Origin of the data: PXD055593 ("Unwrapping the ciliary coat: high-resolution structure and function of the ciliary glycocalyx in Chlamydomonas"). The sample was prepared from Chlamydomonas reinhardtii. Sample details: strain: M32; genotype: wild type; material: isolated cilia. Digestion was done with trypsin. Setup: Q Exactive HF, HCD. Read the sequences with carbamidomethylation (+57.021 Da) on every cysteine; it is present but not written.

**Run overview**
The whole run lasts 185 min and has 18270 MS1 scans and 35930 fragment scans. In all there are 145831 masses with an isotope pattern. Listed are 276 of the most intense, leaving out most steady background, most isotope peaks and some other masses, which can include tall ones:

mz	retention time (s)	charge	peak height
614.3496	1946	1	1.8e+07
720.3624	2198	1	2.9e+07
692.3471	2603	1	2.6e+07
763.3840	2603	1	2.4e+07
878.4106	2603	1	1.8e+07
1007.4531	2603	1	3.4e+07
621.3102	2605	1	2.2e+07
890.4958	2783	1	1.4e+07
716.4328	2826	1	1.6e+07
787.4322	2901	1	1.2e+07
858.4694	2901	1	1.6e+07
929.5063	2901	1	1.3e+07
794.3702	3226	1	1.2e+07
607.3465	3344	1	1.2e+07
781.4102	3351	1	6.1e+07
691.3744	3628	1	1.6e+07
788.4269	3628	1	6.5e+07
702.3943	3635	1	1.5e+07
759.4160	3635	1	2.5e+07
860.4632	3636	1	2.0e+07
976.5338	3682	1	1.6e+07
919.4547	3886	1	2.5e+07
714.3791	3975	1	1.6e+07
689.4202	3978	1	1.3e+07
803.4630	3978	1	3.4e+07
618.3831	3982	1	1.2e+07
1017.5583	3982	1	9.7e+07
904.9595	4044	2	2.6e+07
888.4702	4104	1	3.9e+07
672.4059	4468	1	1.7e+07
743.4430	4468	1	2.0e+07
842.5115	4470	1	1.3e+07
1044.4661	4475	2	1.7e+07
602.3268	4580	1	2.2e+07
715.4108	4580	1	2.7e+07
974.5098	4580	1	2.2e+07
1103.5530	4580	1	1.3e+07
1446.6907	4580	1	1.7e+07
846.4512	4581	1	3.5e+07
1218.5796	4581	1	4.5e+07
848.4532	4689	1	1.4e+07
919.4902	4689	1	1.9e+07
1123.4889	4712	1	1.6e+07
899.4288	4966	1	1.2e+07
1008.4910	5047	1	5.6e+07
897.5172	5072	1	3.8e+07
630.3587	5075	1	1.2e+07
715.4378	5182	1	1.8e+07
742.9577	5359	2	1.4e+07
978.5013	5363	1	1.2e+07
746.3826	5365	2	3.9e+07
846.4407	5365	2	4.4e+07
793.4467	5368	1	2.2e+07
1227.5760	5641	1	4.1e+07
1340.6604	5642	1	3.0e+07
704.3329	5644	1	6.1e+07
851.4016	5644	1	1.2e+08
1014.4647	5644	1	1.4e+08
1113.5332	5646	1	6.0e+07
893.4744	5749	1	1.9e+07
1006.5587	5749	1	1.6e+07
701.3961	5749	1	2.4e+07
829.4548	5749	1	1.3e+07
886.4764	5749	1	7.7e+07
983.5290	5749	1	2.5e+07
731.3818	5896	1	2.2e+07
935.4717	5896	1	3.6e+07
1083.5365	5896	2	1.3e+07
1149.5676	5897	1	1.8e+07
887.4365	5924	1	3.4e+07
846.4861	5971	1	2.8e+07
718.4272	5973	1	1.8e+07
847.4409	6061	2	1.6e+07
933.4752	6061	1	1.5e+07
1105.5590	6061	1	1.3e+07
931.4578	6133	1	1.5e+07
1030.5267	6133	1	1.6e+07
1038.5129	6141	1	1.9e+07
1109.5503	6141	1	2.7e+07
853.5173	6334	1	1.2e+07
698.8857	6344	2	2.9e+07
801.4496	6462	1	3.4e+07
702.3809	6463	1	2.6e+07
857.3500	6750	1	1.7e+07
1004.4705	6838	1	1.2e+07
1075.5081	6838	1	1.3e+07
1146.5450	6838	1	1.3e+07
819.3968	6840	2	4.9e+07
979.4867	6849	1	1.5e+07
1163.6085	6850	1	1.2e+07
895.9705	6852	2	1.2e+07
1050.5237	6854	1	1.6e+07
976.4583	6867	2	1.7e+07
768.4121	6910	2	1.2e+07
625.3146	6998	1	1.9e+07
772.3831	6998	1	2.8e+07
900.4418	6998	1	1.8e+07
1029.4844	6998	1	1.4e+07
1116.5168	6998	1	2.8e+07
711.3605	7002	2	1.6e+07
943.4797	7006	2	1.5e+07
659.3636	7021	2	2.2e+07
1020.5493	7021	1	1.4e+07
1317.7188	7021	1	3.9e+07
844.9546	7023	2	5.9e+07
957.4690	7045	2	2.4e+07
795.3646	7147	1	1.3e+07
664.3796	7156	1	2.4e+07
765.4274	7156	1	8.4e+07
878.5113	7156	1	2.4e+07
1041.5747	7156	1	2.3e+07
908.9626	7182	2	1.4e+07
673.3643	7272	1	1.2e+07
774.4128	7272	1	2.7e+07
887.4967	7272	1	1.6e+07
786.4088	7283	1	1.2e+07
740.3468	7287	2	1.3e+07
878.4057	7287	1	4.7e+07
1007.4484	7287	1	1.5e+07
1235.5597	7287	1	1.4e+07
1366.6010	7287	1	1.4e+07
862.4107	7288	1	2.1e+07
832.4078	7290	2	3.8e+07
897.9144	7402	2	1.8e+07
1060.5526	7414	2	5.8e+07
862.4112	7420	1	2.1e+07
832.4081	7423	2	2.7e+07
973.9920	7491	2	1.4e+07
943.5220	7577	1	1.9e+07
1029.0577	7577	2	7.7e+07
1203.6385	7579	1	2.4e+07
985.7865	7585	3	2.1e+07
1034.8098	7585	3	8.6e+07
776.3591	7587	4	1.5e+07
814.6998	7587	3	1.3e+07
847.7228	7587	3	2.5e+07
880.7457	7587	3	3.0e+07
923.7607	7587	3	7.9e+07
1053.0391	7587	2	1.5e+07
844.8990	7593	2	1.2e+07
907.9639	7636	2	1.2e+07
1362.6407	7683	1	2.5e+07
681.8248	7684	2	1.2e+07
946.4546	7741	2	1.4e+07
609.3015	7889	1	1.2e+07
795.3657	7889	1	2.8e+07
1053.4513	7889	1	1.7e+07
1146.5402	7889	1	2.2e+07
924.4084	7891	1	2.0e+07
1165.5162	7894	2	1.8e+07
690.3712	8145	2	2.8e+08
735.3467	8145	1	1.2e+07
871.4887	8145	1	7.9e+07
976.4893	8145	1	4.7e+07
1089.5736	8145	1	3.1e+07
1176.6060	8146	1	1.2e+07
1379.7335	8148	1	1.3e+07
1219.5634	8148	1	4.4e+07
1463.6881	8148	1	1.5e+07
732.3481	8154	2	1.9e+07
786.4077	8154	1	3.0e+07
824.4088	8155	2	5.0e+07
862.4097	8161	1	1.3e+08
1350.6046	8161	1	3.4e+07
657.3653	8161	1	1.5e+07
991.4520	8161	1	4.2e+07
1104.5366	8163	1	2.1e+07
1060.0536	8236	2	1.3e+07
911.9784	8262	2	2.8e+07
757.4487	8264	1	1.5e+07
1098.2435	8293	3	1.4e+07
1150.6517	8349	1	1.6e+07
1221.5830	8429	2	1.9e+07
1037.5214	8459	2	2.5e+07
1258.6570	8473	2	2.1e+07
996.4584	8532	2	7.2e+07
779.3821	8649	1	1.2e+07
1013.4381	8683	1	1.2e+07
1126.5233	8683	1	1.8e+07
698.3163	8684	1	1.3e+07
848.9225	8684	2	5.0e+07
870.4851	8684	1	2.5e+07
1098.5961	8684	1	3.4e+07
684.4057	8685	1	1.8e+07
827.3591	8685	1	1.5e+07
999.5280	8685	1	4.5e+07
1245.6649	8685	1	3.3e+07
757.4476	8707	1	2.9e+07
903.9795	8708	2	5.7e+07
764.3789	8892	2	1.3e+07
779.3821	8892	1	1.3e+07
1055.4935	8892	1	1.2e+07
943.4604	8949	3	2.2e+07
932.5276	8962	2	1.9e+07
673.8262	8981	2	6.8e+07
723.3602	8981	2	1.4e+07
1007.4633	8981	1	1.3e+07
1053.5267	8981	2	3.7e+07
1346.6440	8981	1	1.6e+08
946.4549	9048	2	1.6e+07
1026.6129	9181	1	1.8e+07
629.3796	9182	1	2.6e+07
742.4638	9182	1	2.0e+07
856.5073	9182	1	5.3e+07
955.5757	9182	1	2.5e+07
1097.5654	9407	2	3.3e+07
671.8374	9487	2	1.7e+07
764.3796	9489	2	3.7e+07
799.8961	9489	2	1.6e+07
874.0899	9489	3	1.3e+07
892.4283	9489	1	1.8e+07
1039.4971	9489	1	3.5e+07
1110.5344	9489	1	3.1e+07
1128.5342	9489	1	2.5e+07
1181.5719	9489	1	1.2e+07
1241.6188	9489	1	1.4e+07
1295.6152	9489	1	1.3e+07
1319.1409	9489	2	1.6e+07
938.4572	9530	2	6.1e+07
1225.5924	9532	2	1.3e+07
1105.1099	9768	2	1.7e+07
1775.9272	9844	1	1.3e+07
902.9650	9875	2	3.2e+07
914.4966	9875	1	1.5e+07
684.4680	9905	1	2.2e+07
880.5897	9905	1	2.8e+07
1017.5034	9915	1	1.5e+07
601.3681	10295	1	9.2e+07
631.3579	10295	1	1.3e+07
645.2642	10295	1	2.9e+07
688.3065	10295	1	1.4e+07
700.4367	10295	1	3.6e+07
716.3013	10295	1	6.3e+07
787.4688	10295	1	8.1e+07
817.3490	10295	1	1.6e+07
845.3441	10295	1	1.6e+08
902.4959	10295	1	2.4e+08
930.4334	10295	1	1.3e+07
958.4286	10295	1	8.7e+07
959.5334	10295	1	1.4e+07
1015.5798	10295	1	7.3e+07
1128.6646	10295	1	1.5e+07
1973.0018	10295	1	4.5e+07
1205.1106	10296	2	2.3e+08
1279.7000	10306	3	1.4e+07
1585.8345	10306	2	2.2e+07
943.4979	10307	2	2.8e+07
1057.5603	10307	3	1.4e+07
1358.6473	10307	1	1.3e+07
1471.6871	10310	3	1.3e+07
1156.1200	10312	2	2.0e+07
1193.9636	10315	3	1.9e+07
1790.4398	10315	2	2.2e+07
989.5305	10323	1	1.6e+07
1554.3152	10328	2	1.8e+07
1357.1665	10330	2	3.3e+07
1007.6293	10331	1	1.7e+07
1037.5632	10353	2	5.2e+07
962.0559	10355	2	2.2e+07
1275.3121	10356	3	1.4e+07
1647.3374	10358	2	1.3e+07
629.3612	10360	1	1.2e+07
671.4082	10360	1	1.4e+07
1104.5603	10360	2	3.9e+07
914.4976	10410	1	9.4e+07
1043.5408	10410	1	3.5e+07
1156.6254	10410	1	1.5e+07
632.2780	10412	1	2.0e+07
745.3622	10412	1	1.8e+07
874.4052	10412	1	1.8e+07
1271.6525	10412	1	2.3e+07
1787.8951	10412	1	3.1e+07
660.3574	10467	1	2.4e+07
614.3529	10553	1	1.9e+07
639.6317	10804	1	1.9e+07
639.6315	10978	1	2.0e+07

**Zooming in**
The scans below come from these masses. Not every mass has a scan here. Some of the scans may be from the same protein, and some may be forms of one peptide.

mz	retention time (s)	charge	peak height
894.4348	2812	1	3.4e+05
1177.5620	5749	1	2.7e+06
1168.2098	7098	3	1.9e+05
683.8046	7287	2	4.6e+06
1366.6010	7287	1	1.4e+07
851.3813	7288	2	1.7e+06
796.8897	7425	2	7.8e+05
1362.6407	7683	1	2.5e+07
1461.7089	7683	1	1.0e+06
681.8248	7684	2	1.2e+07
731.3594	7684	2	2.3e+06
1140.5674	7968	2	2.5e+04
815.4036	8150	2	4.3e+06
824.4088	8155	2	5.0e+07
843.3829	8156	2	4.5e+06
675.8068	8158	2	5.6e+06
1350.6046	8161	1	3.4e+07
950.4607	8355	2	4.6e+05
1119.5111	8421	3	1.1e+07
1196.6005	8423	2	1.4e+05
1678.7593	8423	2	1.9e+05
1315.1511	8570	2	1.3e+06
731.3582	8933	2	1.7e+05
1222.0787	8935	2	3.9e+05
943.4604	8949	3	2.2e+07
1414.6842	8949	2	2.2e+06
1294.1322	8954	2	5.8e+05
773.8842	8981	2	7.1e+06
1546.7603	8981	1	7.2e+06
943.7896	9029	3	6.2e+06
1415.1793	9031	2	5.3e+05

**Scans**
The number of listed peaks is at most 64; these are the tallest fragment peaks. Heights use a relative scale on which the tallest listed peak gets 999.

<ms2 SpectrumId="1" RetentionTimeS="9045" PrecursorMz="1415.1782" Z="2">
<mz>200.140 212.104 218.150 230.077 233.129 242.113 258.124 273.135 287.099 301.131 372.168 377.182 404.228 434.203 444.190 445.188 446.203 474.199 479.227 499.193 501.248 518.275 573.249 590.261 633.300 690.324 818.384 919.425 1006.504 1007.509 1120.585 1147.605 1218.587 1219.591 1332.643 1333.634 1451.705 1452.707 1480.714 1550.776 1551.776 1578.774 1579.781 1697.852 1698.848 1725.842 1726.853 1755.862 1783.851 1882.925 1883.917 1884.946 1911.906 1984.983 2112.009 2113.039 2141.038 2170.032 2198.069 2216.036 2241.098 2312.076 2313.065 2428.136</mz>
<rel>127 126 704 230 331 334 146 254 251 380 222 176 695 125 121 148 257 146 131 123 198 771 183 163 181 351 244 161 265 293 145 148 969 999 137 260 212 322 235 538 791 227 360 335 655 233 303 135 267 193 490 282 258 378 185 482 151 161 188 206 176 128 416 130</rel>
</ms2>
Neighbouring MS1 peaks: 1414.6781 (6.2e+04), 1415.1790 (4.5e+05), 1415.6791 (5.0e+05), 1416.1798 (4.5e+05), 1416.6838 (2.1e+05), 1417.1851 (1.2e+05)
Putative peptide: SGPYGQIFRPDNFVFGQTGAGN[+0.9840]NWAK
Probability: 99%
Source protein: Tubulin beta-1/beta-2 chain (TUBB1, P04690)
Peak identities:
* 200.14 = y2-H2O
* 218.15 = y2
* 242.11 = b3
* 287.10 = GN[+0.9840]N internal
* 372.17 = NWA internal
* 404.23 = y3
* 434.20 = FGQT internal
* 444.19 = b5-H2O
* 446.20 = PYGQ internal
* 474.20 = PDNF internal
* 501.25 = y4-NH3
* 518.28 = y4
* 590.26 = b6
* 633.30 = y5
* 690.32 = y6
* 818.38 = y8
* 919.43 = y9
* 1006.50 = b9
* 1007.51 = b9 iso1
* 1218.59 = b11
* 1219.59 = b11 iso1
* 1332.64 = b12
* 1333.63 = y13-NH3
* 1480.71 = y14-NH3
* 1550.78 = a14
* 1551.78 = a14 iso1
* 1578.77 = b14
* 1579.78 = b14 iso1
* 1697.85 = a15
* 1698.85 = a15 iso1
* 1725.84 = b15
* 1726.85 = b15 iso1
* 2312.08 = b22

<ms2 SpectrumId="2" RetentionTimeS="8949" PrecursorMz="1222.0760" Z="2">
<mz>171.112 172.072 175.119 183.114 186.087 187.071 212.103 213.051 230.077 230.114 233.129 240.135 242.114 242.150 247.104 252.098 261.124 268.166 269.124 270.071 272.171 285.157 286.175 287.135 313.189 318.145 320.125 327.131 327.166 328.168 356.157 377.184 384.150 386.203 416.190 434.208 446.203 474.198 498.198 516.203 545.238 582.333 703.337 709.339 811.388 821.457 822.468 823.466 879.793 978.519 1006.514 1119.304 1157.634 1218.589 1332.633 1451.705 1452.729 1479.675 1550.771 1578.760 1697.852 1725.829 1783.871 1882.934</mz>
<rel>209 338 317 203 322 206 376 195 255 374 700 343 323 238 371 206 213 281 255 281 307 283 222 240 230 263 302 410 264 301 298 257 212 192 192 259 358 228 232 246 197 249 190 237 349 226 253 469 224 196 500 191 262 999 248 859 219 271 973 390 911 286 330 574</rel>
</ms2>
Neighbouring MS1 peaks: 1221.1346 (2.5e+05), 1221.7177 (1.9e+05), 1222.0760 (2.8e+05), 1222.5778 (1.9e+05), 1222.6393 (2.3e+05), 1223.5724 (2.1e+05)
Against scan 1, the neutral mass is about 386.20 Da lighter. The peaks in common include that scan's b3, b9, b11, b12, b14 and b15. Moved by the same mass: scan 1's y5 to 247.10 (y2 here).
Putative peptide: SGPYGQIFRPDNFVFGQTGAGNN
Probability: 90%
Source protein: Tubulin beta-1/beta-2 chain (TUBB1, P04690)
Peak identities:
* 230.08 = y2-NH3
* 242.11 = b3
* 247.10 = y2
* 516.20 = y6-NH3
* 703.34 = b7
* 978.52 = a9
* 1006.51 = b9
* 1218.59 = b11
* 1332.63 = b12
* 1451.71 = a13
* 1479.68 = b13
* 1550.77 = a14
* 1578.76 = b14
* 1697.85 = a15
* 1725.83 = b15

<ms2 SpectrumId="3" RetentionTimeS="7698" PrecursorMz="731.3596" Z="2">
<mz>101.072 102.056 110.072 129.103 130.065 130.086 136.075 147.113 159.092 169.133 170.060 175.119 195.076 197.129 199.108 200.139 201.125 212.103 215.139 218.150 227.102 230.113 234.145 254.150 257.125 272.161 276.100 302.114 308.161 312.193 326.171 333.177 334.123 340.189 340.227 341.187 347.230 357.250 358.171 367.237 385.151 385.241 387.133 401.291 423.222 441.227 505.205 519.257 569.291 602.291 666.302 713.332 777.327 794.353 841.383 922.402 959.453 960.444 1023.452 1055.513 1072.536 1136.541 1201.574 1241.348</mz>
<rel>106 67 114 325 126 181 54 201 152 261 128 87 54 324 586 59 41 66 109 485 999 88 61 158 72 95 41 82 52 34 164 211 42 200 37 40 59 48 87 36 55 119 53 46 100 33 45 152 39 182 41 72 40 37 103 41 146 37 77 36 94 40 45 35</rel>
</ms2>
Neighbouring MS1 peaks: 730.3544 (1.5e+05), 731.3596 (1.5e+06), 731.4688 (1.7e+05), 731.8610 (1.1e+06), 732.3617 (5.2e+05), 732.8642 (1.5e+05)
Putative peptide: VPELTQQM[+15.9949]WDAK
Probability: 99%
Source protein: Tubulin beta-1/beta-2 chain (TUBB1, P04690)
Peak identities:
* 101.07 = Q immonium
* 102.06 = E immonium
* 129.10 = y1-H2O
* 130.09 = y1-NH3
* 147.11 = y1
* 159.09 = W immonium
* 169.13 = a2
* 197.13 = b2
* 200.14 = y2-H2O
* 201.13 = y2-NH3
* 218.15 = y2
* 308.16 = b3-H2O
* 326.17 = b3
* 333.18 = y3
* 340.19 = PEL internal
* 358.17 = TQQ internal
* 505.21 = TQQM[+15.9949] internal
* 519.26 = y4
* 569.29 = PELTQ internal
* 602.29 = y5-CH4SO
* 777.33 = y6-NH3
* 794.35 = y6
* 922.40 = y7
* 959.45 = y8-CH4SO
* 1023.45 = y8
* 1072.54 = y9-CH4SO
* 1136.54 = y9

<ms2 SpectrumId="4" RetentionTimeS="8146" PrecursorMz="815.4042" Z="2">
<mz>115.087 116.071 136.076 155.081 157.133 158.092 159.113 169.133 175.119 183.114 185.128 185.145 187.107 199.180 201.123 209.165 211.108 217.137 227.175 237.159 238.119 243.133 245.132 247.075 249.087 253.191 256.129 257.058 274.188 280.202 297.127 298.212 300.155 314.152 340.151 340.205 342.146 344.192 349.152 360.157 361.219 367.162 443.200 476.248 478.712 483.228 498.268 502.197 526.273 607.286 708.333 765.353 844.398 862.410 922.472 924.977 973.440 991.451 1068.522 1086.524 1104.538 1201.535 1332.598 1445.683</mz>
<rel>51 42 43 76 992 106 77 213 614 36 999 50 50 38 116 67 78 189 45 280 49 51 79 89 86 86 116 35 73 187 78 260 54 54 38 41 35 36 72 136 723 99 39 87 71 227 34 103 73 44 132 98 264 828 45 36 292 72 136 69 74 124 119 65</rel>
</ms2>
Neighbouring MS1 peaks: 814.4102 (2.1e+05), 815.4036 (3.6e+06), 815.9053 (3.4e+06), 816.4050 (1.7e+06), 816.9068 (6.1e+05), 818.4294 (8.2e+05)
Putative peptide: AILMD[-18.0106]LEPGTMDSVR
Probability: 85%
Source protein: Tubulin beta-1/beta-2 chain (TUBB1, P04690)
Peak identities:
* 155.08 = PG internal
* 157.13 = a2
* 158.09 = y1-NH3
* 159.11 = SV-CO internal
* 175.12 = y1
* 183.11 = D[-18.0106]L-CO internal
* 185.13 = b2
* 187.11 = SV internal
* 199.18 = IL-CO internal
* 211.11 = D[-18.0106]L internal
* 217.14 = LM-CO internal
* 227.18 = IL internal
* 238.12 = PGT-H2O internal
* 243.13 = LE internal
* 245.13 = LM internal
* 247.08 = MD internal
* 256.13 = PGT internal
* 274.19 = y2
* 280.20 = b3-H2O
* 298.21 = b3
* 340.15 = D[-18.0106]LE internal
* 342.15 = LMD[-18.0106] internal
* 344.19 = y3-NH3
* 361.22 = y3
* 476.25 = y4
* 502.20 = PGTMD internal
* 526.27 = b5
* 607.29 = y5
* 708.33 = y6
* 765.35 = y7
* 844.40 = y8-H2O
* 862.41 = y8
* 922.47 = b9
* 973.44 = y9-H2O
* 991.45 = y9
* 1086.52 = y10-H2O
* 1104.54 = y10
* 1332.60 = y12
* 1445.68 = y13

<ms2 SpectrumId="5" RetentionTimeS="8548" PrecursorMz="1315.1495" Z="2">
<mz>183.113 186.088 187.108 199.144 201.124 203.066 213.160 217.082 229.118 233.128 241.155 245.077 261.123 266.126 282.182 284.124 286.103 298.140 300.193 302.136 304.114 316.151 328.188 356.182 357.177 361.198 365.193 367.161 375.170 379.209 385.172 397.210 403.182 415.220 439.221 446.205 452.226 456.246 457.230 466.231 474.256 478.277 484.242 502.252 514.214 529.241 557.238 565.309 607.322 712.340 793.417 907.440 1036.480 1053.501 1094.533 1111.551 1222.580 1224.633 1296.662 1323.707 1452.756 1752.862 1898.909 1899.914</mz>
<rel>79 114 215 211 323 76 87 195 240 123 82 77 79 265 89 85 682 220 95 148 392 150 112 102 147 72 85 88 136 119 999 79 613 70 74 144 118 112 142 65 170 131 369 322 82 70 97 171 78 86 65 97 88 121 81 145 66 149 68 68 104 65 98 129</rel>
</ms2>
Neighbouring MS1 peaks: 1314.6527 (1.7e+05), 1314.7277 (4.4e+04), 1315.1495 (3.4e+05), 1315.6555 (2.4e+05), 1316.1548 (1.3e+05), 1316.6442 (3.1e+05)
Putative peptide: VSDTVVEPYNATLSVHQLVENADE
Probability: 60%
Source protein: Tubulin beta-1/beta-2 chain (TUBB1, P04690), if the peptide is right
Peak identities:
* 187.11 = b2
* 245.08 = y2-H2O
* 282.18 = TVV-H2O internal
* 284.12 = b3-H2O
* 286.10 = SDT-H2O internal
* 298.14 = DTV-H2O internal
* 300.19 = TVV internal
* 302.14 = b3
* 304.11 = SDT internal
* 316.15 = DTV internal
* 328.19 = VVE internal
* 365.19 = VHQ internal
* 375.17 = PYN internal
* 379.21 = HQL internal
* 385.17 = b4-H2O
* 403.18 = b4
* 415.22 = DTVV internal
* 446.21 = PYNA internal
* 452.23 = SVHQ internal
* 456.25 = LVEN internal
* 474.26 = a5
* 478.28 = VHQL internal
* 484.24 = b5-H2O
* 502.25 = b5
* 1036.48 = y9-H2O
* 1222.58 = y11-H2O
* 1899.91 = y17

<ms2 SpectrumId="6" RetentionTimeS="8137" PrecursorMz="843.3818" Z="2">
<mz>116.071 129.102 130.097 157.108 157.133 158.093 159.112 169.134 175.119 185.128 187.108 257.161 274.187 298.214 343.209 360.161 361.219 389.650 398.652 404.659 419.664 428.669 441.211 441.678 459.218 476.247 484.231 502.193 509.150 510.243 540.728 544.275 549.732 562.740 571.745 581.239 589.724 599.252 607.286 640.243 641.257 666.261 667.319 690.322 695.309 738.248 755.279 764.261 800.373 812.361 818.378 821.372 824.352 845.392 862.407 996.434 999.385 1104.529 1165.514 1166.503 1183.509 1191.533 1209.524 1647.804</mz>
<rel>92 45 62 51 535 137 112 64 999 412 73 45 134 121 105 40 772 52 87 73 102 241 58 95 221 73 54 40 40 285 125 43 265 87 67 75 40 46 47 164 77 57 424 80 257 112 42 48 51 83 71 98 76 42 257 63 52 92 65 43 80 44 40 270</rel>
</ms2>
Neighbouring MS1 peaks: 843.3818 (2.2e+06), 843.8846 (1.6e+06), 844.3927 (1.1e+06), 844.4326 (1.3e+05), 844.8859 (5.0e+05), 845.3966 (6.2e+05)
Against scan 4, this peptide measures about 55.96 Da heavier. Recurring here: scan 4's b3, y1, y2, y3, y4, y5, y8 and y10.
Putative peptide: AILMDLEPGTMDSVR with a calcium ion in place of two protons (+37.947 Da) (unlocalised)
Probability: 90%
Source protein: Tubulin beta-1/beta-2 chain (TUBB1, P04690)
Peak identities:
* 157.11 = y1-H2O
* 157.13 = a2
* 158.09 = y1-NH3
* 159.11 = SV-CO internal
* 175.12 = y1
* 185.13 = b2
* 187.11 = SV internal
* 257.16 = y2-NH3
* 274.19 = y2
* 298.21 = b3
* 343.21 = y3-H2O
* 361.22 = y3
* 459.22 = y4-NH3
* 476.25 = y4
* 502.19 = PGTMD internal
* 607.29 = y5
* 667.32 = a6
* 690.32 = y6-H2O
* 695.31 = b6
* 824.35 = b7
* 862.41 = y8
* 1104.53 = y10

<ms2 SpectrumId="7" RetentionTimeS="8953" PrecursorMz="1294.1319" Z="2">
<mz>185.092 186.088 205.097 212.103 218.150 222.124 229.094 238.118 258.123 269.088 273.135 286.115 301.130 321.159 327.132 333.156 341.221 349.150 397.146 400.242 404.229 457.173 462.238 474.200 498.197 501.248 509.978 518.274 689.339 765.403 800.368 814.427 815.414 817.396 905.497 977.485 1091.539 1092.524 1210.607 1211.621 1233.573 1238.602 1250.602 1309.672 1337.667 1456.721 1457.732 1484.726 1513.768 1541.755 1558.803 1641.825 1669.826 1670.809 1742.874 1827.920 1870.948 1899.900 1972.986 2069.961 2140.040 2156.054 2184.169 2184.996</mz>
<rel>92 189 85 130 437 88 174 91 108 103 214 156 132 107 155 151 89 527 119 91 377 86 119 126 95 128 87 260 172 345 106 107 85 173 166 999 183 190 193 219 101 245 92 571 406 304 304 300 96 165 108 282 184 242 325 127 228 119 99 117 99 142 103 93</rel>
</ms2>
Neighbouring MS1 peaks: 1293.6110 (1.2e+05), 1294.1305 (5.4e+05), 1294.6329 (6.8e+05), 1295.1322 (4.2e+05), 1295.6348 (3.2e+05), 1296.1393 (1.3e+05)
Relative to scan 1, this peptide measures about 242.09 Da lighter. The peaks in common include scan 1's y2, y3 and y4. Moved by the same mass: that scan's b22 to 2069.96 (b19 here).
Putative peptide: YGQIFRPDNFVFGQTGAGNNWAK
Probability: 99%
Source protein: Tubulin beta-1/beta-2 chain (TUBB1, P04690)
Peak identities:
* 186.09 = GQ internal
* 205.10 = FG internal
* 218.15 = y2
* 229.09 = NN internal
* 258.12 = WA internal
* 273.14 = NW-CO internal
* 286.12 = GNN internal
* 301.13 = NW internal
* 321.16 = a3
* 327.13 = PDN internal
* 333.16 = FGQ internal
* 349.15 = b3
* 404.23 = y3
* 462.24 = b4
* 474.20 = PDNF internal
* 501.25 = y4-NH3
* 518.27 = y4
* 689.34 = y6
* 765.40 = b6
* 800.37 = y8-NH3
* 817.40 = y8
* 977.49 = b8
* 1091.54 = b9
* 1092.52 = b20 2+
* 1210.61 = a10
* 1211.62 = a10 iso1
* 1233.57 = y12-NH3
* 1238.60 = b10
* 1250.60 = y12
* 1309.67 = a11
* 1337.67 = b11
* 1484.73 = b12
* 1513.77 = a13
* 1541.76 = b13
* 1641.83 = a14
* 1669.83 = b14
* 2069.96 = b19

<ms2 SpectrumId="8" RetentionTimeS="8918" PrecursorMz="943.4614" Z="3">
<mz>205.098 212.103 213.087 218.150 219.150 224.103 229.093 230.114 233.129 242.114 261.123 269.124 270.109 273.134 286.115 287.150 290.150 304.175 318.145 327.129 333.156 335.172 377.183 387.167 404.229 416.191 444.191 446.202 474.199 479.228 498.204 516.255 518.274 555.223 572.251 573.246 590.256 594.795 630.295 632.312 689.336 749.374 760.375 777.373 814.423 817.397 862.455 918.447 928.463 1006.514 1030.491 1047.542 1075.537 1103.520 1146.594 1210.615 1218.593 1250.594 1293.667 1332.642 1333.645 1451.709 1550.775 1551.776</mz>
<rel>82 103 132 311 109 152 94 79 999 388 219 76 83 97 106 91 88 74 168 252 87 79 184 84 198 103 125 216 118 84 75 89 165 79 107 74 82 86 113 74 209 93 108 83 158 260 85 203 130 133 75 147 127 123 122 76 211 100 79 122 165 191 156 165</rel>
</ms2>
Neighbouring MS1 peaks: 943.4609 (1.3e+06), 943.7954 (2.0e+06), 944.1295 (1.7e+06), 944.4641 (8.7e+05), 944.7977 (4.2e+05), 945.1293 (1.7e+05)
Compared with scan 1, the neutral mass is about 0.98 Da lighter. The peaks in common include scan 1's b3, b6, b9, b11, b12, y2, y3 and y4. Moved by the same mass: scan 1's y5 to 632.31, y6 to 689.34, y8 to 817.40, y9 to 918.45.
Putative peptide: SGPYGQIFRPDNFVFGQTGAGNNWAK
Probability: 99%
Source protein: Tubulin beta-1/beta-2 chain (TUBB1, P04690)
Peak identities:
* 212.10 = TGA-H2O internal
* 218.15 = y2
* 224.10 = b3-H2O
* 230.11 = TGA internal
* 242.11 = b3
* 286.12 = GNN internal
* 318.15 = GPY internal
* 327.13 = PDN internal
* 333.16 = FGQ internal
* 387.17 = b4-H2O
* 404.23 = y3
* 444.19 = b5-H2O
* 446.20 = PYGQ internal
* 474.20 = PDNF internal
* 516.26 = FRPD internal
* 518.27 = y4
* 572.25 = b6-H2O
* 590.26 = b6
* 632.31 = y5
* 689.34 = y6
* 760.38 = y7
* 817.40 = y8
* 918.45 = y9
* 1006.51 = b9
* 1103.52 = y11
* 1218.59 = b11
* 1250.59 = y12
* 1332.64 = b12
* 1333.65 = y24-H2O 2+

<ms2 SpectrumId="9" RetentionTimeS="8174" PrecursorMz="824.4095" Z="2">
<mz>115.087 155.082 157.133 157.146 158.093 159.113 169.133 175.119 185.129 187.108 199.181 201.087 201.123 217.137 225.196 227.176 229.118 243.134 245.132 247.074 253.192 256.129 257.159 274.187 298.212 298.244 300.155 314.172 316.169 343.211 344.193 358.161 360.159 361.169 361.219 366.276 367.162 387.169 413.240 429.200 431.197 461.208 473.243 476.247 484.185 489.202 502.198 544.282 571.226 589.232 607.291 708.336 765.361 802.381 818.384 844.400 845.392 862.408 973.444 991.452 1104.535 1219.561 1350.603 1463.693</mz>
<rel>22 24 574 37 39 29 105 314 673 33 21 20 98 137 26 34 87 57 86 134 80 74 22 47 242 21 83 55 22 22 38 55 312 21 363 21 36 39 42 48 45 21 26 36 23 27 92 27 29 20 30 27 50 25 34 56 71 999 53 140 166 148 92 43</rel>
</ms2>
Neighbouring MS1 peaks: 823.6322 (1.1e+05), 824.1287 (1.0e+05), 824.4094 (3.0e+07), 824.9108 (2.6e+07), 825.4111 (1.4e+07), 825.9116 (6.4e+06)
Relative to scan 4, the neutral mass is about 18.01 Da heavier. The peaks in common include scan 4's y3, y4, y5, y6, y7, y8, y9 and y10. Moved by the same mass: scan 4's b5 to 544.28, y12 to 1350.60, y13 to 1463.69.
Putative peptide: AILMDLEPGTMDSVR
Probability: 99%
Source protein: Tubulin beta-1/beta-2 chain (TUBB1, P04690)
Peak identities:
* 155.08 = PG internal
* 157.13 = a2
* 158.09 = y1-NH3
* 159.11 = SV-CO internal
* 175.12 = y1
* 185.13 = b2
* 187.11 = SV internal
* 199.18 = IL-CO internal
* 201.12 = DL-CO internal
* 217.14 = LM-CO internal
* 227.18 = IL internal
* 229.12 = DL internal
* 243.13 = LE internal
* 245.13 = LM internal
* 247.07 = MD internal
* 256.13 = PGT internal
* 257.16 = y2-NH3
* 274.19 = y2
* 298.21 = b3
* 343.21 = y3-H2O
* 344.19 = y3-NH3
* 358.16 = DLE internal
* 360.16 = LMD internal
* 361.22 = y3
* 387.17 = PGTM internal
* 473.24 = ILMD internal
* 476.25 = y4
* 489.20 = MDLE internal
* 502.20 = PGTMD internal
* 544.28 = b5
* 589.23 = PGTMDS internal
* 607.29 = y5
* 708.34 = y6
* 765.36 = y7
* 844.40 = y8-H2O
* 862.41 = y8
* 973.44 = y9-H2O
* 991.45 = y9
* 1104.54 = y10
* 1219.56 = y11
* 1350.60 = y12
* 1463.69 = y13

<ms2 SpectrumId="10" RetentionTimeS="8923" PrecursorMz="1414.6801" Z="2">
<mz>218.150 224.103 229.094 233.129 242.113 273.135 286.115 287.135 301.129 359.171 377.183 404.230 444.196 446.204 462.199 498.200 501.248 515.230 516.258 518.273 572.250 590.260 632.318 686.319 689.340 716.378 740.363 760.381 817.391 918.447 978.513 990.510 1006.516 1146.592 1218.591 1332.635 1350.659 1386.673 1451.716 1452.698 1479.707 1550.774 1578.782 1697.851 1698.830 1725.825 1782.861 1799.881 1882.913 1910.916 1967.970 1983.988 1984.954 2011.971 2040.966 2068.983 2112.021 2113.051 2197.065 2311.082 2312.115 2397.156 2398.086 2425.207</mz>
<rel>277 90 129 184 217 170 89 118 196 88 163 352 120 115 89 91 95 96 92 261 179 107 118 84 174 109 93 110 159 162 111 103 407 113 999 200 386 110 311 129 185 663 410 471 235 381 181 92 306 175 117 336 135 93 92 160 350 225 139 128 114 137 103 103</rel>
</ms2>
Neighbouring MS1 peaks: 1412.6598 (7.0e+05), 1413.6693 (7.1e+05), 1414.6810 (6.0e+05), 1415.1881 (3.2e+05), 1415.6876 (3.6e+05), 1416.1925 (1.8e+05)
The same neutral mass as scan 8, in a different charge state and at about the same time. The peaks in common include scan 8's y2, y3, y4, y5, y6, y7, y8 and y9.
Putative peptide: SGPYGQIFRPDNFVFGQTGAGNNWAK
Probability: 99%
Source protein: Tubulin beta-1/beta-2 chain (TUBB1, P04690)
Peak identities:
* 218.15 = y2
* 224.10 = b3-H2O
* 229.09 = NN internal
* 242.11 = b3
* 273.14 = NW-CO internal
* 286.12 = GNN internal
* 287.14 = GQT internal
* 301.13 = NW internal
* 404.23 = y3
* 444.20 = b5-H2O
* 446.20 = PYGQ internal
* 462.20 = b5
* 501.25 = y4-NH3
* 516.26 = FRPD internal
* 518.27 = y4
* 572.25 = b6-H2O
* 590.26 = b6
* 632.32 = y5
* 686.32 = b7-NH3
* 689.34 = y6
* 740.36 = b13 2+
* 760.38 = y7
* 817.39 = y8
* 918.45 = y9
* 978.51 = a9
* 1006.52 = b9
* 1218.59 = b11
* 1332.64 = b12
* 1451.72 = a13
* 1479.71 = b13
* 1550.77 = a14
* 1578.78 = b14
* 1697.85 = a15
* 1725.83 = b15
* 1782.86 = b16
* 1910.92 = b17
* 1983.99 = a18
* 2011.97 = b18
* 2068.98 = b19
* 2197.07 = b21
* 2311.08 = b22

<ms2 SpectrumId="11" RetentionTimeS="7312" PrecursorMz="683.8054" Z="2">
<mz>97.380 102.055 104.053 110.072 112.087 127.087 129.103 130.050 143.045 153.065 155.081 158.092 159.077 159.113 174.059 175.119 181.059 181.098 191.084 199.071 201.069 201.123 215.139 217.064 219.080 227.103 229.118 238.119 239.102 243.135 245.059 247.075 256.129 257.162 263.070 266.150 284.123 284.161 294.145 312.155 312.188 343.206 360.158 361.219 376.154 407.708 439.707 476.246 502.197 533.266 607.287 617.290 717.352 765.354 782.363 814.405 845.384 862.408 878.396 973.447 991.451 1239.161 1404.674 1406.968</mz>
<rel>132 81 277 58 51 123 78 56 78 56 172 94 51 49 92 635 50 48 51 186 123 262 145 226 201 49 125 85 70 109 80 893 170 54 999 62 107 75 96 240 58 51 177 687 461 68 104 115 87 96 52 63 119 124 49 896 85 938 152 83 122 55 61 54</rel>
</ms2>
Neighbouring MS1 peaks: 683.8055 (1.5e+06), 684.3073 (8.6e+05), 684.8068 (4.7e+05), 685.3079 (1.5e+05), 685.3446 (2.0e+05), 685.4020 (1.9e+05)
Relative to scan 9, the neutral mass is about 281.21 Da lighter. The peaks in common include that scan's y1, y3, y4, y5, y7, y8 and y9. Moved by the same mass: that scan's b5 to 263.07 (b2 here).
Putative peptide: M[+15.9949]DLEPGTMDSVR
Probability: 99%
Source protein: Tubulin beta-1/beta-2 chain (TUBB1, P04690)
Peak identities:
* 102.06 = E immonium
* 104.05 = M immonium
* 112.09 = R-NH3 immonium
* 127.09 = PG-CO internal
* 155.08 = PG internal
* 158.09 = y1-NH3
* 159.08 = GT internal
* 175.12 = y1
* 199.07 = b2-CH4SO
* 201.12 = DL-CO internal
* 215.14 = LE-CO internal
* 219.08 = MD-CO internal
* 227.10 = EP internal
* 229.12 = DL internal
* 238.12 = PGT-H2O internal
* 243.14 = LE internal
* 245.06 = b2-H2O
* 247.08 = MD internal
* 256.13 = PGT internal
* 257.16 = y2-NH3
* 263.07 = b2
* 284.12 = EPG internal
* 312.16 = b3-CH4SO
* 343.21 = y3-H2O
* 361.22 = y3
* 376.15 = b3
* 476.25 = y4
* 502.20 = PGTMD internal
* 607.29 = y5
* 765.35 = y7
* 845.38 = y8-NH3
* 862.41 = y8
* 973.45 = y9-H2O
* 991.45 = y9

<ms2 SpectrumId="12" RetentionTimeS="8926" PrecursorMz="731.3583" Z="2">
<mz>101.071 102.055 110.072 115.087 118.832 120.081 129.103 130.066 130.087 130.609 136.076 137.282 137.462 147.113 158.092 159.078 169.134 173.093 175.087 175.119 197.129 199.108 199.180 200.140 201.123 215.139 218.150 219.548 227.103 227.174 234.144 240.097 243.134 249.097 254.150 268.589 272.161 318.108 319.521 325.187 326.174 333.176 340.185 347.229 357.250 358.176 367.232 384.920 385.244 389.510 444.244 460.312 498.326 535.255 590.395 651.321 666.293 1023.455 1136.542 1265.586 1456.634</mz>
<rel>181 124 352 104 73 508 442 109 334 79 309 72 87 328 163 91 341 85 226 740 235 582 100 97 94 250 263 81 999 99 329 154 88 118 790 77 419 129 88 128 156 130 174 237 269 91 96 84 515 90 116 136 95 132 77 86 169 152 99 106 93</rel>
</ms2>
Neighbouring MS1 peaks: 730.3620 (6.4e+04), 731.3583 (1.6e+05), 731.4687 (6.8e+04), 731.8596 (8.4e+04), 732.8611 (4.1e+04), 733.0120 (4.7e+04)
Same precursor as scan 3, but 20 min later. The peaks in common include scan 3's b2, b3, y1, y2, y3, y8 and y9.
Putative peptide: VPELTQQM[+15.9949]WDAK
Probability: 60%
Runners-up: VPELTQQMW[+15.9949]DAK (prob. 40%)
The fragments leave the site open.
Source protein: Tubulin beta-1/beta-2 chain (TUBB1, P04690)
Peak identities, taking the likeliest candidate:
* 101.07 = Q immonium
* 102.06 = E immonium
* 129.10 = y1-H2O
* 130.09 = y1-NH3
* 147.11 = y1
* 169.13 = a2
* 197.13 = b2
* 200.14 = y2-H2O
* 201.12 = y2-NH3
* 218.15 = y2
* 326.17 = b3
* 333.18 = y3
* 666.29 = y5
* 1023.46 = y8
* 1136.54 = y9
* 1265.59 = y10

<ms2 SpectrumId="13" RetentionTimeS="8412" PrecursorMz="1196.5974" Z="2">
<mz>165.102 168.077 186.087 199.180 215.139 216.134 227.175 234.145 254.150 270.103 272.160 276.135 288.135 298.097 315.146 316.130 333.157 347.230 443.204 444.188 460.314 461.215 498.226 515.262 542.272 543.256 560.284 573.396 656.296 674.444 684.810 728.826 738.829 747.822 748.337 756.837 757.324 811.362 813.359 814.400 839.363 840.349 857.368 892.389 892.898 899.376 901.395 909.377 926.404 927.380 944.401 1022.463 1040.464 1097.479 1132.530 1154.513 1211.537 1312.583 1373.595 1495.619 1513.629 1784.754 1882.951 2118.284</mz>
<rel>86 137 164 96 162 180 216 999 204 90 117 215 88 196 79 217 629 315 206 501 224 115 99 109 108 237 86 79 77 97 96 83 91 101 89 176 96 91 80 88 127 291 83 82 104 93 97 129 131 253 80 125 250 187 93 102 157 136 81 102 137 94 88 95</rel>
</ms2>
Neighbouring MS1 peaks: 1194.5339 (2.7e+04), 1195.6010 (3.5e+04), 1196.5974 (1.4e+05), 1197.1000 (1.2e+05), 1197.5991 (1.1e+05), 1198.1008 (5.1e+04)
Putative peptide: QGFQVCHSLGGGTGSGMGTLLISK
Probability: 90%
Source protein: Tubulin beta-1/beta-2 chain (TUBB1, P04690)
Peak identities:
* 168.08 = b2-H2O
* 186.09 = b2
* 199.18 = LL-CO internal
* 215.14 = TL internal
* 216.13 = y2-H2O
* 227.18 = LL internal
* 234.15 = y2
* 254.15 = GTL-H2O internal
* 270.10 = CH-CO internal
* 272.16 = GTL internal
* 276.14 = FQ internal
* 298.10 = CH internal
* 315.15 = b3-H2O
* 316.13 = b3-NH3
* 333.16 = b3
* 347.23 = y3
* 443.20 = b4-H2O
* 444.19 = b4-NH3
* 460.31 = y4
* 461.22 = b4
* 542.27 = b5-H2O
* 543.26 = b5-NH3
* 560.28 = b5
* 573.40 = y5
* 656.30 = b13-H2O 2+
* 674.44 = y6
* 684.81 = b14-H2O 2+
* 728.83 = b15-NH3 2+
* 756.84 = b16-H2O 2+
* 757.32 = b16-NH3 2+
* 839.36 = b7-H2O
* 840.35 = b7-NH3
* 857.37 = b7
* 901.40 = b19-H2O 2+
* 926.40 = b8-H2O
* 927.38 = b8-NH3
* 944.40 = b8
* 1040.46 = b9-NH3
* 1097.48 = b10-NH3
* 1154.51 = b11-NH3
* 1211.54 = b12-NH3
* 1312.58 = b13-NH3

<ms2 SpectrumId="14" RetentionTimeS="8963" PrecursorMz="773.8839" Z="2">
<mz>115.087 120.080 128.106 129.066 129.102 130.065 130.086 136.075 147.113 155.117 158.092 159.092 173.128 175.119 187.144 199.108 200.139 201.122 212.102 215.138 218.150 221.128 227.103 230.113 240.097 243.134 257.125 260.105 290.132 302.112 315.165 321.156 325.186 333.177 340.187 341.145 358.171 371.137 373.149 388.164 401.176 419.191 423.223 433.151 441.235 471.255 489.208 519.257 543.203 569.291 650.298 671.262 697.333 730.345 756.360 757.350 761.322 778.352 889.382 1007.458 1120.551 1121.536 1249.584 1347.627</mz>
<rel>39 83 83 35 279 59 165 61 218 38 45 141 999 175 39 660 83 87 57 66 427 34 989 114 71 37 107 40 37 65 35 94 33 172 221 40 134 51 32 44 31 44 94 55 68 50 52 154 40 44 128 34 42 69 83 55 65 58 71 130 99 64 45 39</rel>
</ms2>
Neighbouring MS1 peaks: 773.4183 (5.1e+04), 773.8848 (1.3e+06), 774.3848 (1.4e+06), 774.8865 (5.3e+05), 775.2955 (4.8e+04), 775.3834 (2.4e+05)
Against scan 3, the neutral mass is about 85.05 Da heavier. Recurring here: that scan's y1, y2, y3 and y4. Shifted by that mass: that scan's y7 to 1007.46 (y8 here).
Putative peptide: TVPELTQQMWDAK
Probability: 99%
Source protein: Tubulin beta-1/beta-2 chain (TUBB1, P04690)
Peak identities:
* 129.10 = y1-H2O
* 130.09 = y1-NH3
* 147.11 = y1
* 159.09 = W immonium
* 173.13 = a2
* 200.14 = y2-H2O
* 201.12 = b2
* 218.15 = y2
* 315.17 = y3-H2O
* 333.18 = y3
* 340.19 = PEL internal
* 358.17 = TQQ internal
* 373.15 = WDA internal
* 388.16 = QQM internal
* 433.15 = MWD internal
* 441.24 = PELT internal
* 471.26 = LTQQ internal
* 519.26 = y4
* 569.29 = PELTQ internal
* 650.30 = y5
* 761.32 = y6-NH3
* 778.35 = y6
* 889.38 = y7-NH3
* 1007.46 = y8
* 1120.55 = y9
* 1249.58 = y10

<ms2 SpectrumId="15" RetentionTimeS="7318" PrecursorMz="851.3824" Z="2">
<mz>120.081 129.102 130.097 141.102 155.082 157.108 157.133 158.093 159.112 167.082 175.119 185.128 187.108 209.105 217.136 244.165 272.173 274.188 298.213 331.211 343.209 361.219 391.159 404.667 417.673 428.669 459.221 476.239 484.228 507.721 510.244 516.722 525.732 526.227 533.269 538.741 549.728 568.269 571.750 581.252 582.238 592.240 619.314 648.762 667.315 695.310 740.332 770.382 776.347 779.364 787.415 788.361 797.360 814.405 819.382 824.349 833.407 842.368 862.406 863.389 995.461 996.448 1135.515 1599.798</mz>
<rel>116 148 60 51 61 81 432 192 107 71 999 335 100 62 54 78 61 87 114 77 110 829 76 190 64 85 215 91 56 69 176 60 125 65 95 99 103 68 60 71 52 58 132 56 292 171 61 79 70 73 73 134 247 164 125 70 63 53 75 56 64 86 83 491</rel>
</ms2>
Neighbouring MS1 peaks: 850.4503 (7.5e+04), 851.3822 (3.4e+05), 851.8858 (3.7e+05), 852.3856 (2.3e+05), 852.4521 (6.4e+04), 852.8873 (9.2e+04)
Compared with scan 6, the neutral mass is about 16.00 Da heavier. The peaks in common include that scan's b2, b3, b6, b7, y1, y2, y3 and y4.
Putative peptide: AILMDLEPGTM[+15.9949]DSVR + a calcium ion in place of two protons (+37.947 Da) (site open)
Probability: 85%
Source protein: Tubulin beta-1/beta-2 chain (TUBB1, P04690)
Peak identities:
* 155.08 = PG internal
* 157.11 = y1-H2O
* 157.13 = a2
* 158.09 = y1-NH3
* 159.11 = SV-CO internal
* 175.12 = y1
* 185.13 = b2
* 187.11 = SV internal
* 274.19 = y2
* 298.21 = b3
* 343.21 = y3-H2O
* 361.22 = y3
* 459.22 = y4-NH3
* 476.24 = y4
* 667.32 = a6
* 695.31 = b6
* 814.41 = y8-CH4SO
* 819.38 = precursor-CH4SO 2+
* 824.35 = b7
* 842.37 = precursor-H2O 2+

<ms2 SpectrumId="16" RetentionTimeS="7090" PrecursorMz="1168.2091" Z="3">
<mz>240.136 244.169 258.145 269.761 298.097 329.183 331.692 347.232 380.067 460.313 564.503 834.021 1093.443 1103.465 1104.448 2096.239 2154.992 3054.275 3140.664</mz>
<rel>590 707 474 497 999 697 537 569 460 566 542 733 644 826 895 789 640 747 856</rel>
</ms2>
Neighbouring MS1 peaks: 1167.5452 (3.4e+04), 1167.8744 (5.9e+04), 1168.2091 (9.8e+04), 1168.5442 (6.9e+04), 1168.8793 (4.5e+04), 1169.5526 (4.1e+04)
Putative peptide: KEAESCDCLQGFQVCHSLGGGTGSGM[+15.9949]GTLLISK at M+2
Probability: 50%
Source protein: Tubulin beta-1/beta-2 chain (TUBB1, P04690), if the peptide is right
Peak identities:
* 240.14 = b2-H2O
* 258.15 = b2
* 329.18 = b3
* 347.23 = y3
* 460.31 = y4
* 1093.44 = b9

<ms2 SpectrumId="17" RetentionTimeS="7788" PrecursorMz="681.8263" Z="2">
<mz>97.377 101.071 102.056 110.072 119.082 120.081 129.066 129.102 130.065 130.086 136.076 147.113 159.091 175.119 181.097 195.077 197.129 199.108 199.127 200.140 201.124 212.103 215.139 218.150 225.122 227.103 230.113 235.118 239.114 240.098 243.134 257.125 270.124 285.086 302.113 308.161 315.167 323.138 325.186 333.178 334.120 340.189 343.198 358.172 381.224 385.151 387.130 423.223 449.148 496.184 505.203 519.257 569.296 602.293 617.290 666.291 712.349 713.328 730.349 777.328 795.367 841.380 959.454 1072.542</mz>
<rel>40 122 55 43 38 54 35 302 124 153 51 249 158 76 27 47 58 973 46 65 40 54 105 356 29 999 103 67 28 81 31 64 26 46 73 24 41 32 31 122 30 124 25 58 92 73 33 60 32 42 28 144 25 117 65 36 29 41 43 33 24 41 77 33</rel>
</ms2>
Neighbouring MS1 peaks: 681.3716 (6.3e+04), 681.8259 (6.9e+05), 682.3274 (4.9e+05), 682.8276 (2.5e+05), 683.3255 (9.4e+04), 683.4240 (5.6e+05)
Against scan 3, this peptide measures about 99.07 Da lighter. The two peak together, so the shorter may have broken off the longer in the ion source. Recurring here: scan 3's y1, y2, y3 and y4. Shifted by that mass: scan 3's b3 to 227.10 (b2 here).
Putative peptide: PELTQQM[+15.9949]WDAK
Probability: 99%
Source protein: Tubulin beta-1/beta-2 chain (TUBB1, P04690)
Peak identities:
* 101.07 = Q immonium
* 102.06 = E immonium
* 129.10 = y1-H2O
* 130.09 = y1-NH3
* 147.11 = y1
* 159.09 = W immonium
* 197.13 = LT-H2O internal
* 199.11 = a2
* 200.14 = y2-H2O
* 201.12 = y2-NH3
* 212.10 = TQ-H2O internal
* 215.14 = LT internal
* 218.15 = y2
* 225.12 = EL-H2O internal
* 227.10 = b2
* 230.11 = TQ internal
* 243.13 = EL internal
* 257.13 = QQ internal
* 302.11 = WD internal
* 315.17 = y3-H2O
* 325.19 = LTQ-H2O internal
* 333.18 = y3
* 334.12 = M[+15.9949]W internal
* 340.19 = b3
* 343.20 = LTQ internal
* 358.17 = TQQ internal
* 423.22 = b4-H2O
* 449.15 = M[+15.9949]WD internal
* 519.26 = y4
* 569.30 = b5
* 602.29 = y5-CH4SO
* 666.29 = y5
* 730.35 = y6-CH4SO
* 777.33 = y6-NH3
* 959.45 = y8-CH4SO
* 1072.54 = y9-CH4SO

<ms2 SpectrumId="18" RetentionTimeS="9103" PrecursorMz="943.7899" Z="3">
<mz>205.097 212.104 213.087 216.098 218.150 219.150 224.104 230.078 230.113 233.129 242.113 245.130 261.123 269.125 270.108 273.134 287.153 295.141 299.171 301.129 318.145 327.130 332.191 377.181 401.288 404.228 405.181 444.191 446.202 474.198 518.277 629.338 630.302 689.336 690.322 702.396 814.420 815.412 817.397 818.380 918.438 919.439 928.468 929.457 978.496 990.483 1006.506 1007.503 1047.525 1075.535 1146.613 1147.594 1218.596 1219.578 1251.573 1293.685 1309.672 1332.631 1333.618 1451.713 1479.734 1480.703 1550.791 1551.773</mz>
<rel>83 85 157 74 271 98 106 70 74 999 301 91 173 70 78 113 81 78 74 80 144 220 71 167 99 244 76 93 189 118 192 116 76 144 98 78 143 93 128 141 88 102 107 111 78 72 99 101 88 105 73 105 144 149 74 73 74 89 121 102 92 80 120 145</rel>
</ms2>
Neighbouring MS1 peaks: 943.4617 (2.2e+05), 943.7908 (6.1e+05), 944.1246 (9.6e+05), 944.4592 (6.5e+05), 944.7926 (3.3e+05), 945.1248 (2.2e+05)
Putative peptide: SGPYGQIFRPDNFVFGQ[+0.9840]TGAGNNWAK
Probability: 30%
Runners-up: SGPYGQIFRPDNFVFGQTGAGN[+0.9840]NWAK (prob. 25%); SGPYGQIFRPDN[+0.9840]FVFGQTGAGNNWAK (prob. 25%); SGPYGQIFRPDNFVFGQTGAGNN[+0.9840]WAK (prob. 5%)
The fragments leave the site open.
Source protein: Tubulin beta-1/beta-2 chain (TUBB1, P04690)
Peak identities, taking the likeliest candidate:
* 212.10 = TGA-H2O internal
* 218.15 = y2
* 224.10 = b3-H2O
* 230.11 = TGA internal
* 242.11 = b3
* 299.17 = GQI internal
* 318.15 = GPY internal
* 327.13 = PDN internal
* 377.18 = a4
* 404.23 = y3
* 405.18 = b4
* 444.19 = b5-H2O
* 446.20 = PYGQ internal
* 474.20 = PDNF internal
* 518.28 = y4
* 689.34 = y6
* 817.40 = y8
* 918.44 = y9
* 919.44 = y9 iso1
* 990.48 = y18 2+
* 1006.51 = b9
* 1007.50 = b9 iso1
* 1218.60 = b11
* 1251.57 = y12
* 1332.63 = b12
* 1333.62 = y13-NH3
* 1480.70 = y14-NH3

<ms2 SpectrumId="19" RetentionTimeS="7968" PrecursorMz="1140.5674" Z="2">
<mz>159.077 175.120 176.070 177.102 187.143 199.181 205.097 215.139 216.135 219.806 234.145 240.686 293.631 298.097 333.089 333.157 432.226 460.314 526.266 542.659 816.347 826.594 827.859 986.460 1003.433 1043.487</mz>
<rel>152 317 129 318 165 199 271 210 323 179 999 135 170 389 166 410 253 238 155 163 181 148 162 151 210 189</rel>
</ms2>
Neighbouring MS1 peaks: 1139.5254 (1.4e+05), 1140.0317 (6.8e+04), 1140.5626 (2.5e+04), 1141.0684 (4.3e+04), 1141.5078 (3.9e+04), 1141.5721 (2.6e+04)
Putative peptide: GFQVCHSLGGGTGSGM[+15.9949]GTLLISK
Probability: 90%
Source protein: Tubulin beta-1/beta-2 chain (TUBB1, P04690)
Peak identities:
* 159.08 = GT internal
* 177.10 = a2
* 187.14 = TL-CO internal
* 205.10 = b2
* 215.14 = TL internal
* 216.14 = y2-H2O
* 234.15 = y2
* 298.10 = CH internal
* 333.16 = b3
* 432.23 = b4
* 460.31 = y4
* 816.35 = b7
* 986.46 = b9
* 1043.49 = b10

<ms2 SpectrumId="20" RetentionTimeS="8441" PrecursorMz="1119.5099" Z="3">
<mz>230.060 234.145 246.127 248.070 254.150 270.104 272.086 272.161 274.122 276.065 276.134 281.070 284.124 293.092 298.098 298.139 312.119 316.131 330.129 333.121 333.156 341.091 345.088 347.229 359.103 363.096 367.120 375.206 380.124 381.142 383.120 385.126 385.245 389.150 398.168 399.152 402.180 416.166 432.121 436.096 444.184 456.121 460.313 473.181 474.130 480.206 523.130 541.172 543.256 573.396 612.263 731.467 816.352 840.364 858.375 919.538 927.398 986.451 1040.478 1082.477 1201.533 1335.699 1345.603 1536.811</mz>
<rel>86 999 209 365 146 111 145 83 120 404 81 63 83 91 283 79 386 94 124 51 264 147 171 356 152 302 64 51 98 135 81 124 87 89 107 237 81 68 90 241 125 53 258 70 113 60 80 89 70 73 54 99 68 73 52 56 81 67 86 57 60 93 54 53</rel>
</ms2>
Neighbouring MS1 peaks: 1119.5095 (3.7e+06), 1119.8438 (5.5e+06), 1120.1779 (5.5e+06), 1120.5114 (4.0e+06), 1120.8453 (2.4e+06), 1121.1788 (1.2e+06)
Relative to scan 13, this peptide measures about 964.33 Da heavier. The peaks in common include that scan's y2, y3, y4 and y5.
Putative peptide: EAESCDCLQGFQVCHSLGGGTGSGMGTLLISK
Probability: 90%
Source protein: Tubulin beta-1/beta-2 chain (TUBB1, P04690)
Peak identities:
* 234.15 = y2
* 254.15 = GTL-H2O internal
* 272.16 = GTL internal
* 312.12 = b3-H2O
* 330.13 = b3
* 333.12 = GSGM internal
* 333.16 = QGF internal
* 345.09 = SCD-H2O internal
* 347.23 = y3
* 363.10 = SCD internal
* 367.12 = CHS-H2O internal
* 375.21 = FQV internal
* 385.13 = CHS internal
* 385.25 = GTLL internal
* 389.15 = DCL internal
* 399.15 = b4-H2O
* 402.18 = CLQ internal
* 436.10 = CDC internal
* 460.31 = y4
* 523.13 = SCDC internal
* 573.40 = y5
* 731.47 = y7
* 1335.70 = y15

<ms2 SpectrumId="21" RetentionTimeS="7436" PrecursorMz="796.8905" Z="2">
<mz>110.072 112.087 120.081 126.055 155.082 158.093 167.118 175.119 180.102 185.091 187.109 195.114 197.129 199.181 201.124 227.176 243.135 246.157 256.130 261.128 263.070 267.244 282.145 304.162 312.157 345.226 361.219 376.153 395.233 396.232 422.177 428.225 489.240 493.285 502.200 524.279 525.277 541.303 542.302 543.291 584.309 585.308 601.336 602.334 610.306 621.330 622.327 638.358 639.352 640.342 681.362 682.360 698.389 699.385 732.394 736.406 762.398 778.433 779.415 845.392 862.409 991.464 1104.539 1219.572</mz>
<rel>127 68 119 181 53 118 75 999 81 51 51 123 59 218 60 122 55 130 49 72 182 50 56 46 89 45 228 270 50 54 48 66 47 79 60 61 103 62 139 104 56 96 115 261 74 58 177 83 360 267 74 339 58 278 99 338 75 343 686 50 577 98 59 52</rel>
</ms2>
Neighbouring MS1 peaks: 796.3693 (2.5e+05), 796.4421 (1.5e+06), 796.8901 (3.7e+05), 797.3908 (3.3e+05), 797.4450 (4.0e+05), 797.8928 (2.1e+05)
Against scan 11, the neutral mass is about 226.17 Da heavier. The peaks in common include that scan's y1, y3, y8 and y9. Shifted by that mass: scan 11's b2 to 489.24 (b4 here).
Putative peptide: ILM[+15.9949]DLEPGTMDSVR
Probability: 99%
Source protein: Tubulin beta-1/beta-2 chain (TUBB1, P04690)
Peak identities:
* 112.09 = R-NH3 immonium
* 158.09 = y1-NH3
* 175.12 = y1
* 199.18 = a2
* 227.18 = b2
* 256.13 = PGT internal
* 361.22 = y3
* 376.15 = LM[+15.9949]D internal
* 489.24 = b4
* 502.20 = PGTMD internal
* 584.31 = b5-H2O
* 845.39 = y8-NH3
* 862.41 = y8
* 991.46 = y9
* 1104.54 = y10
* 1219.57 = y11

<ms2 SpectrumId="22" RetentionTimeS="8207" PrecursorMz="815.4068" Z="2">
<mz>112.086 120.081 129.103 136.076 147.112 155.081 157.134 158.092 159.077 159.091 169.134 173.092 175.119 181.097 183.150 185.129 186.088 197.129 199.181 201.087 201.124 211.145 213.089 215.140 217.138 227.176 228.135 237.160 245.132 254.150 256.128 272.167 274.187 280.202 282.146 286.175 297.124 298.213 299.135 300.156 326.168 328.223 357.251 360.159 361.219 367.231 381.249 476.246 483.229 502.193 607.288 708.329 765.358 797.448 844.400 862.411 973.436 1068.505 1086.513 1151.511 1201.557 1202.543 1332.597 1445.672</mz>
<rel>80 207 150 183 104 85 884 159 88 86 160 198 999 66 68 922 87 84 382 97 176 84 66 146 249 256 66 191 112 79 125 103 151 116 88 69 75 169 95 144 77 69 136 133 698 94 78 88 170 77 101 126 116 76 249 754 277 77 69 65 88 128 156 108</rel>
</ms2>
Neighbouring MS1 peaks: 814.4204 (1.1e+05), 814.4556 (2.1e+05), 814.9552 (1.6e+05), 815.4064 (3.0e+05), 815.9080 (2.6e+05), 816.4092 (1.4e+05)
The same precursor as scan 4. A modification may sit on another residue here, which would move the fragments between the two sites. The peaks in common include that scan's y3, y4, y5, y6, y7, y8, y12 and y13.
Putative peptide: AILMDLE[-18.0106]PGTMDSVR
Probability: 90%
Source protein: Tubulin beta-1/beta-2 chain (TUBB1, P04690)
Peak identities:
* 112.09 = R-NH3 immonium
* 155.08 = PG internal
* 157.13 = a2
* 158.09 = y1-NH3
* 159.08 = GT internal
* 175.12 = y1
* 185.13 = b2
* 199.18 = IL-CO internal
* 217.14 = LM-CO internal
* 227.18 = IL internal
* 245.13 = LM internal
* 256.13 = PGT internal
* 274.19 = y2
* 280.20 = b3-H2O
* 298.21 = b3
* 360.16 = LMD internal
* 361.22 = y3
* 476.25 = y4
* 502.19 = PGTMD internal
* 607.29 = y5
* 708.33 = y6
* 765.36 = y7
* 844.40 = y8-H2O
* 862.41 = y8
* 973.44 = y9
* 1068.51 = y10-H2O
* 1086.51 = y10
* 1201.56 = y11
* 1332.60 = y12
* 1445.67 = y13

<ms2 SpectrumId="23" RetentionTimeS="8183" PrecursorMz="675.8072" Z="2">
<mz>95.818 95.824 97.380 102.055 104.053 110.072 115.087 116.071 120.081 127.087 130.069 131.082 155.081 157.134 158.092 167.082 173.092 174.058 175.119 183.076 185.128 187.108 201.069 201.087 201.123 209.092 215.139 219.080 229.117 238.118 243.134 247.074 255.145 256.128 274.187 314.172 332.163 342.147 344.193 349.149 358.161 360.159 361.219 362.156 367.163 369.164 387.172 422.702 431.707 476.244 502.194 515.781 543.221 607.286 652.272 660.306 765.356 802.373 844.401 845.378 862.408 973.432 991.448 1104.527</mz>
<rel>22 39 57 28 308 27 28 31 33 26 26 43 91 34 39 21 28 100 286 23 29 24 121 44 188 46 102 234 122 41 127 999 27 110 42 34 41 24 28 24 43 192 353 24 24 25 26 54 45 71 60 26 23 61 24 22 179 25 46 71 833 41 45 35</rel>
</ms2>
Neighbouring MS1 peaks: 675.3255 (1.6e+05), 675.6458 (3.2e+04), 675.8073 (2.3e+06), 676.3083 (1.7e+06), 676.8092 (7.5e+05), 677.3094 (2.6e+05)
Compared with scan 11, this peptide measures about 16.00 Da lighter. The peaks in common include scan 11's y1, y3, y4, y5, y7, y8 and y9. Shifted by that mass: that scan's b2 to 247.07, b3 to 360.16.
Putative peptide: MDLEPGTMDSVR
Probability: 99%
Source protein: Tubulin beta-1/beta-2 chain (TUBB1, P04690)
Peak identities:
* 102.06 = E immonium
* 104.05 = M immonium
* 127.09 = PG-CO internal
* 155.08 = PG internal
* 158.09 = y1-NH3
* 175.12 = y1
* 187.11 = SV internal
* 201.12 = DL-CO internal
* 215.14 = LE-CO internal
* 219.08 = a2
* 229.12 = DL internal
* 238.12 = PGT-H2O internal
* 243.13 = LE internal
* 247.07 = b2
* 256.13 = PGT internal
* 274.19 = y2
* 332.16 = a3
* 342.15 = b3-H2O
* 344.19 = y3-NH3
* 358.16 = DLE internal
* 360.16 = b3
* 361.22 = y3
* 387.17 = PGTM internal
* 422.70 = y8-H2O 2+
* 431.71 = y8 2+
* 476.24 = y4
* 502.19 = PGTMD internal
* 607.29 = y5
* 765.36 = y7
* 844.40 = y8-H2O
* 845.38 = y8-NH3
* 862.41 = y8
* 973.43 = y9-H2O
* 991.45 = y9
* 1104.53 = y10

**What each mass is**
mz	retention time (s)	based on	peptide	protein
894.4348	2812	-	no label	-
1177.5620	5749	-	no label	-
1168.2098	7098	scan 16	KEAESCDCLQGFQVCHSLGGGTGSGM[+15.9949]GTLLISK at M+2 (uncertain)	TUBB1, if the peptide is right
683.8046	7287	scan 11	M[+15.9949]DLEPGTMDSVR	TUBB1
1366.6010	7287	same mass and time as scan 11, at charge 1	M[+15.9949]DLEPGTMDSVR	TUBB1
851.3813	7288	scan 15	AILMDLEPGTM[+15.9949]DSVR plus a calcium ion in place of two protons (+37.947 Da), site not determined	TUBB1
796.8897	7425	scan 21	ILM[+15.9949]DLEPGTMDSVR	TUBB1
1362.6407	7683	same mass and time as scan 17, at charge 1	PELTQQM[+15.9949]WDAK	TUBB1
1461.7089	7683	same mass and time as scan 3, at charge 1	VPELTQQM[+15.9949]WDAK	TUBB1
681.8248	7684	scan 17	PELTQQM[+15.9949]WDAK	TUBB1
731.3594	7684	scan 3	VPELTQQM[+15.9949]WDAK	TUBB1
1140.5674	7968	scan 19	GFQVCHSLGGGTGSGM[+15.9949]GTLLISK	TUBB1
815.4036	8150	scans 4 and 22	AILMDLE[-18.0106]PGTMDSVR	TUBB1
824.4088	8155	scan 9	AILMDLEPGTMDSVR	TUBB1
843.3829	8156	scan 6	AILMDLEPGTMDSVR + a calcium ion in place of two protons (+37.947 Da) (site open)	TUBB1
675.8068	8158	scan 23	MDLEPGTMDSVR	TUBB1
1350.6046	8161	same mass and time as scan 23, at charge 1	MDLEPGTMDSVR	TUBB1
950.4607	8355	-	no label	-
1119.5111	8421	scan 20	EAESCDCLQGFQVCHSLGGGTGSGMGTLLISK	TUBB1
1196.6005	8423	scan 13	QGFQVCHSLGGGTGSGMGTLLISK	TUBB1
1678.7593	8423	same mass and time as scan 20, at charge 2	EAESCDCLQGFQVCHSLGGGTGSGMGTLLISK	TUBB1
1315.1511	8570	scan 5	VSDTVVEPYNATLSVHQLVENADE (uncertain)	TUBB1, if the peptide is right
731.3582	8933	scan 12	VPELTQQM[+15.9949]WDAK (site uncertain)	TUBB1
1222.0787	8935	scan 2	SGPYGQIFRPDNFVFGQTGAGNN	TUBB1
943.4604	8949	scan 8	SGPYGQIFRPDNFVFGQTGAGNNWAK	TUBB1
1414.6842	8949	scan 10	SGPYGQIFRPDNFVFGQTGAGNNWAK	TUBB1
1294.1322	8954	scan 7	YGQIFRPDNFVFGQTGAGNNWAK	TUBB1
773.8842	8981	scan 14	TVPELTQQMWDAK	TUBB1
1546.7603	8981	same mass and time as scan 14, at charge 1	TVPELTQQMWDAK	TUBB1
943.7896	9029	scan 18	SGPYGQIFRPDNFVFGQ[+0.9840]TGAGNNWAK (site uncertain)	TUBB1
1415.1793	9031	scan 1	SGPYGQIFRPDNFVFGQTGAGN[+0.9840]NWAK	TUBB1

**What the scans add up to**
- Scans 1, 2, 3, 4, 6, 7, 8, 9, 10, 11, 12, 13, 14, 15, 17, 18, 19, 20, 21, 22 and 23: 12 peptides of Tubulin beta-1/beta-2 chain (TUBB1, P04690). These scans cover residues 63-103, 123-154 and 285-297 of its 443 residues. Scans 5 and 16 may belong here too.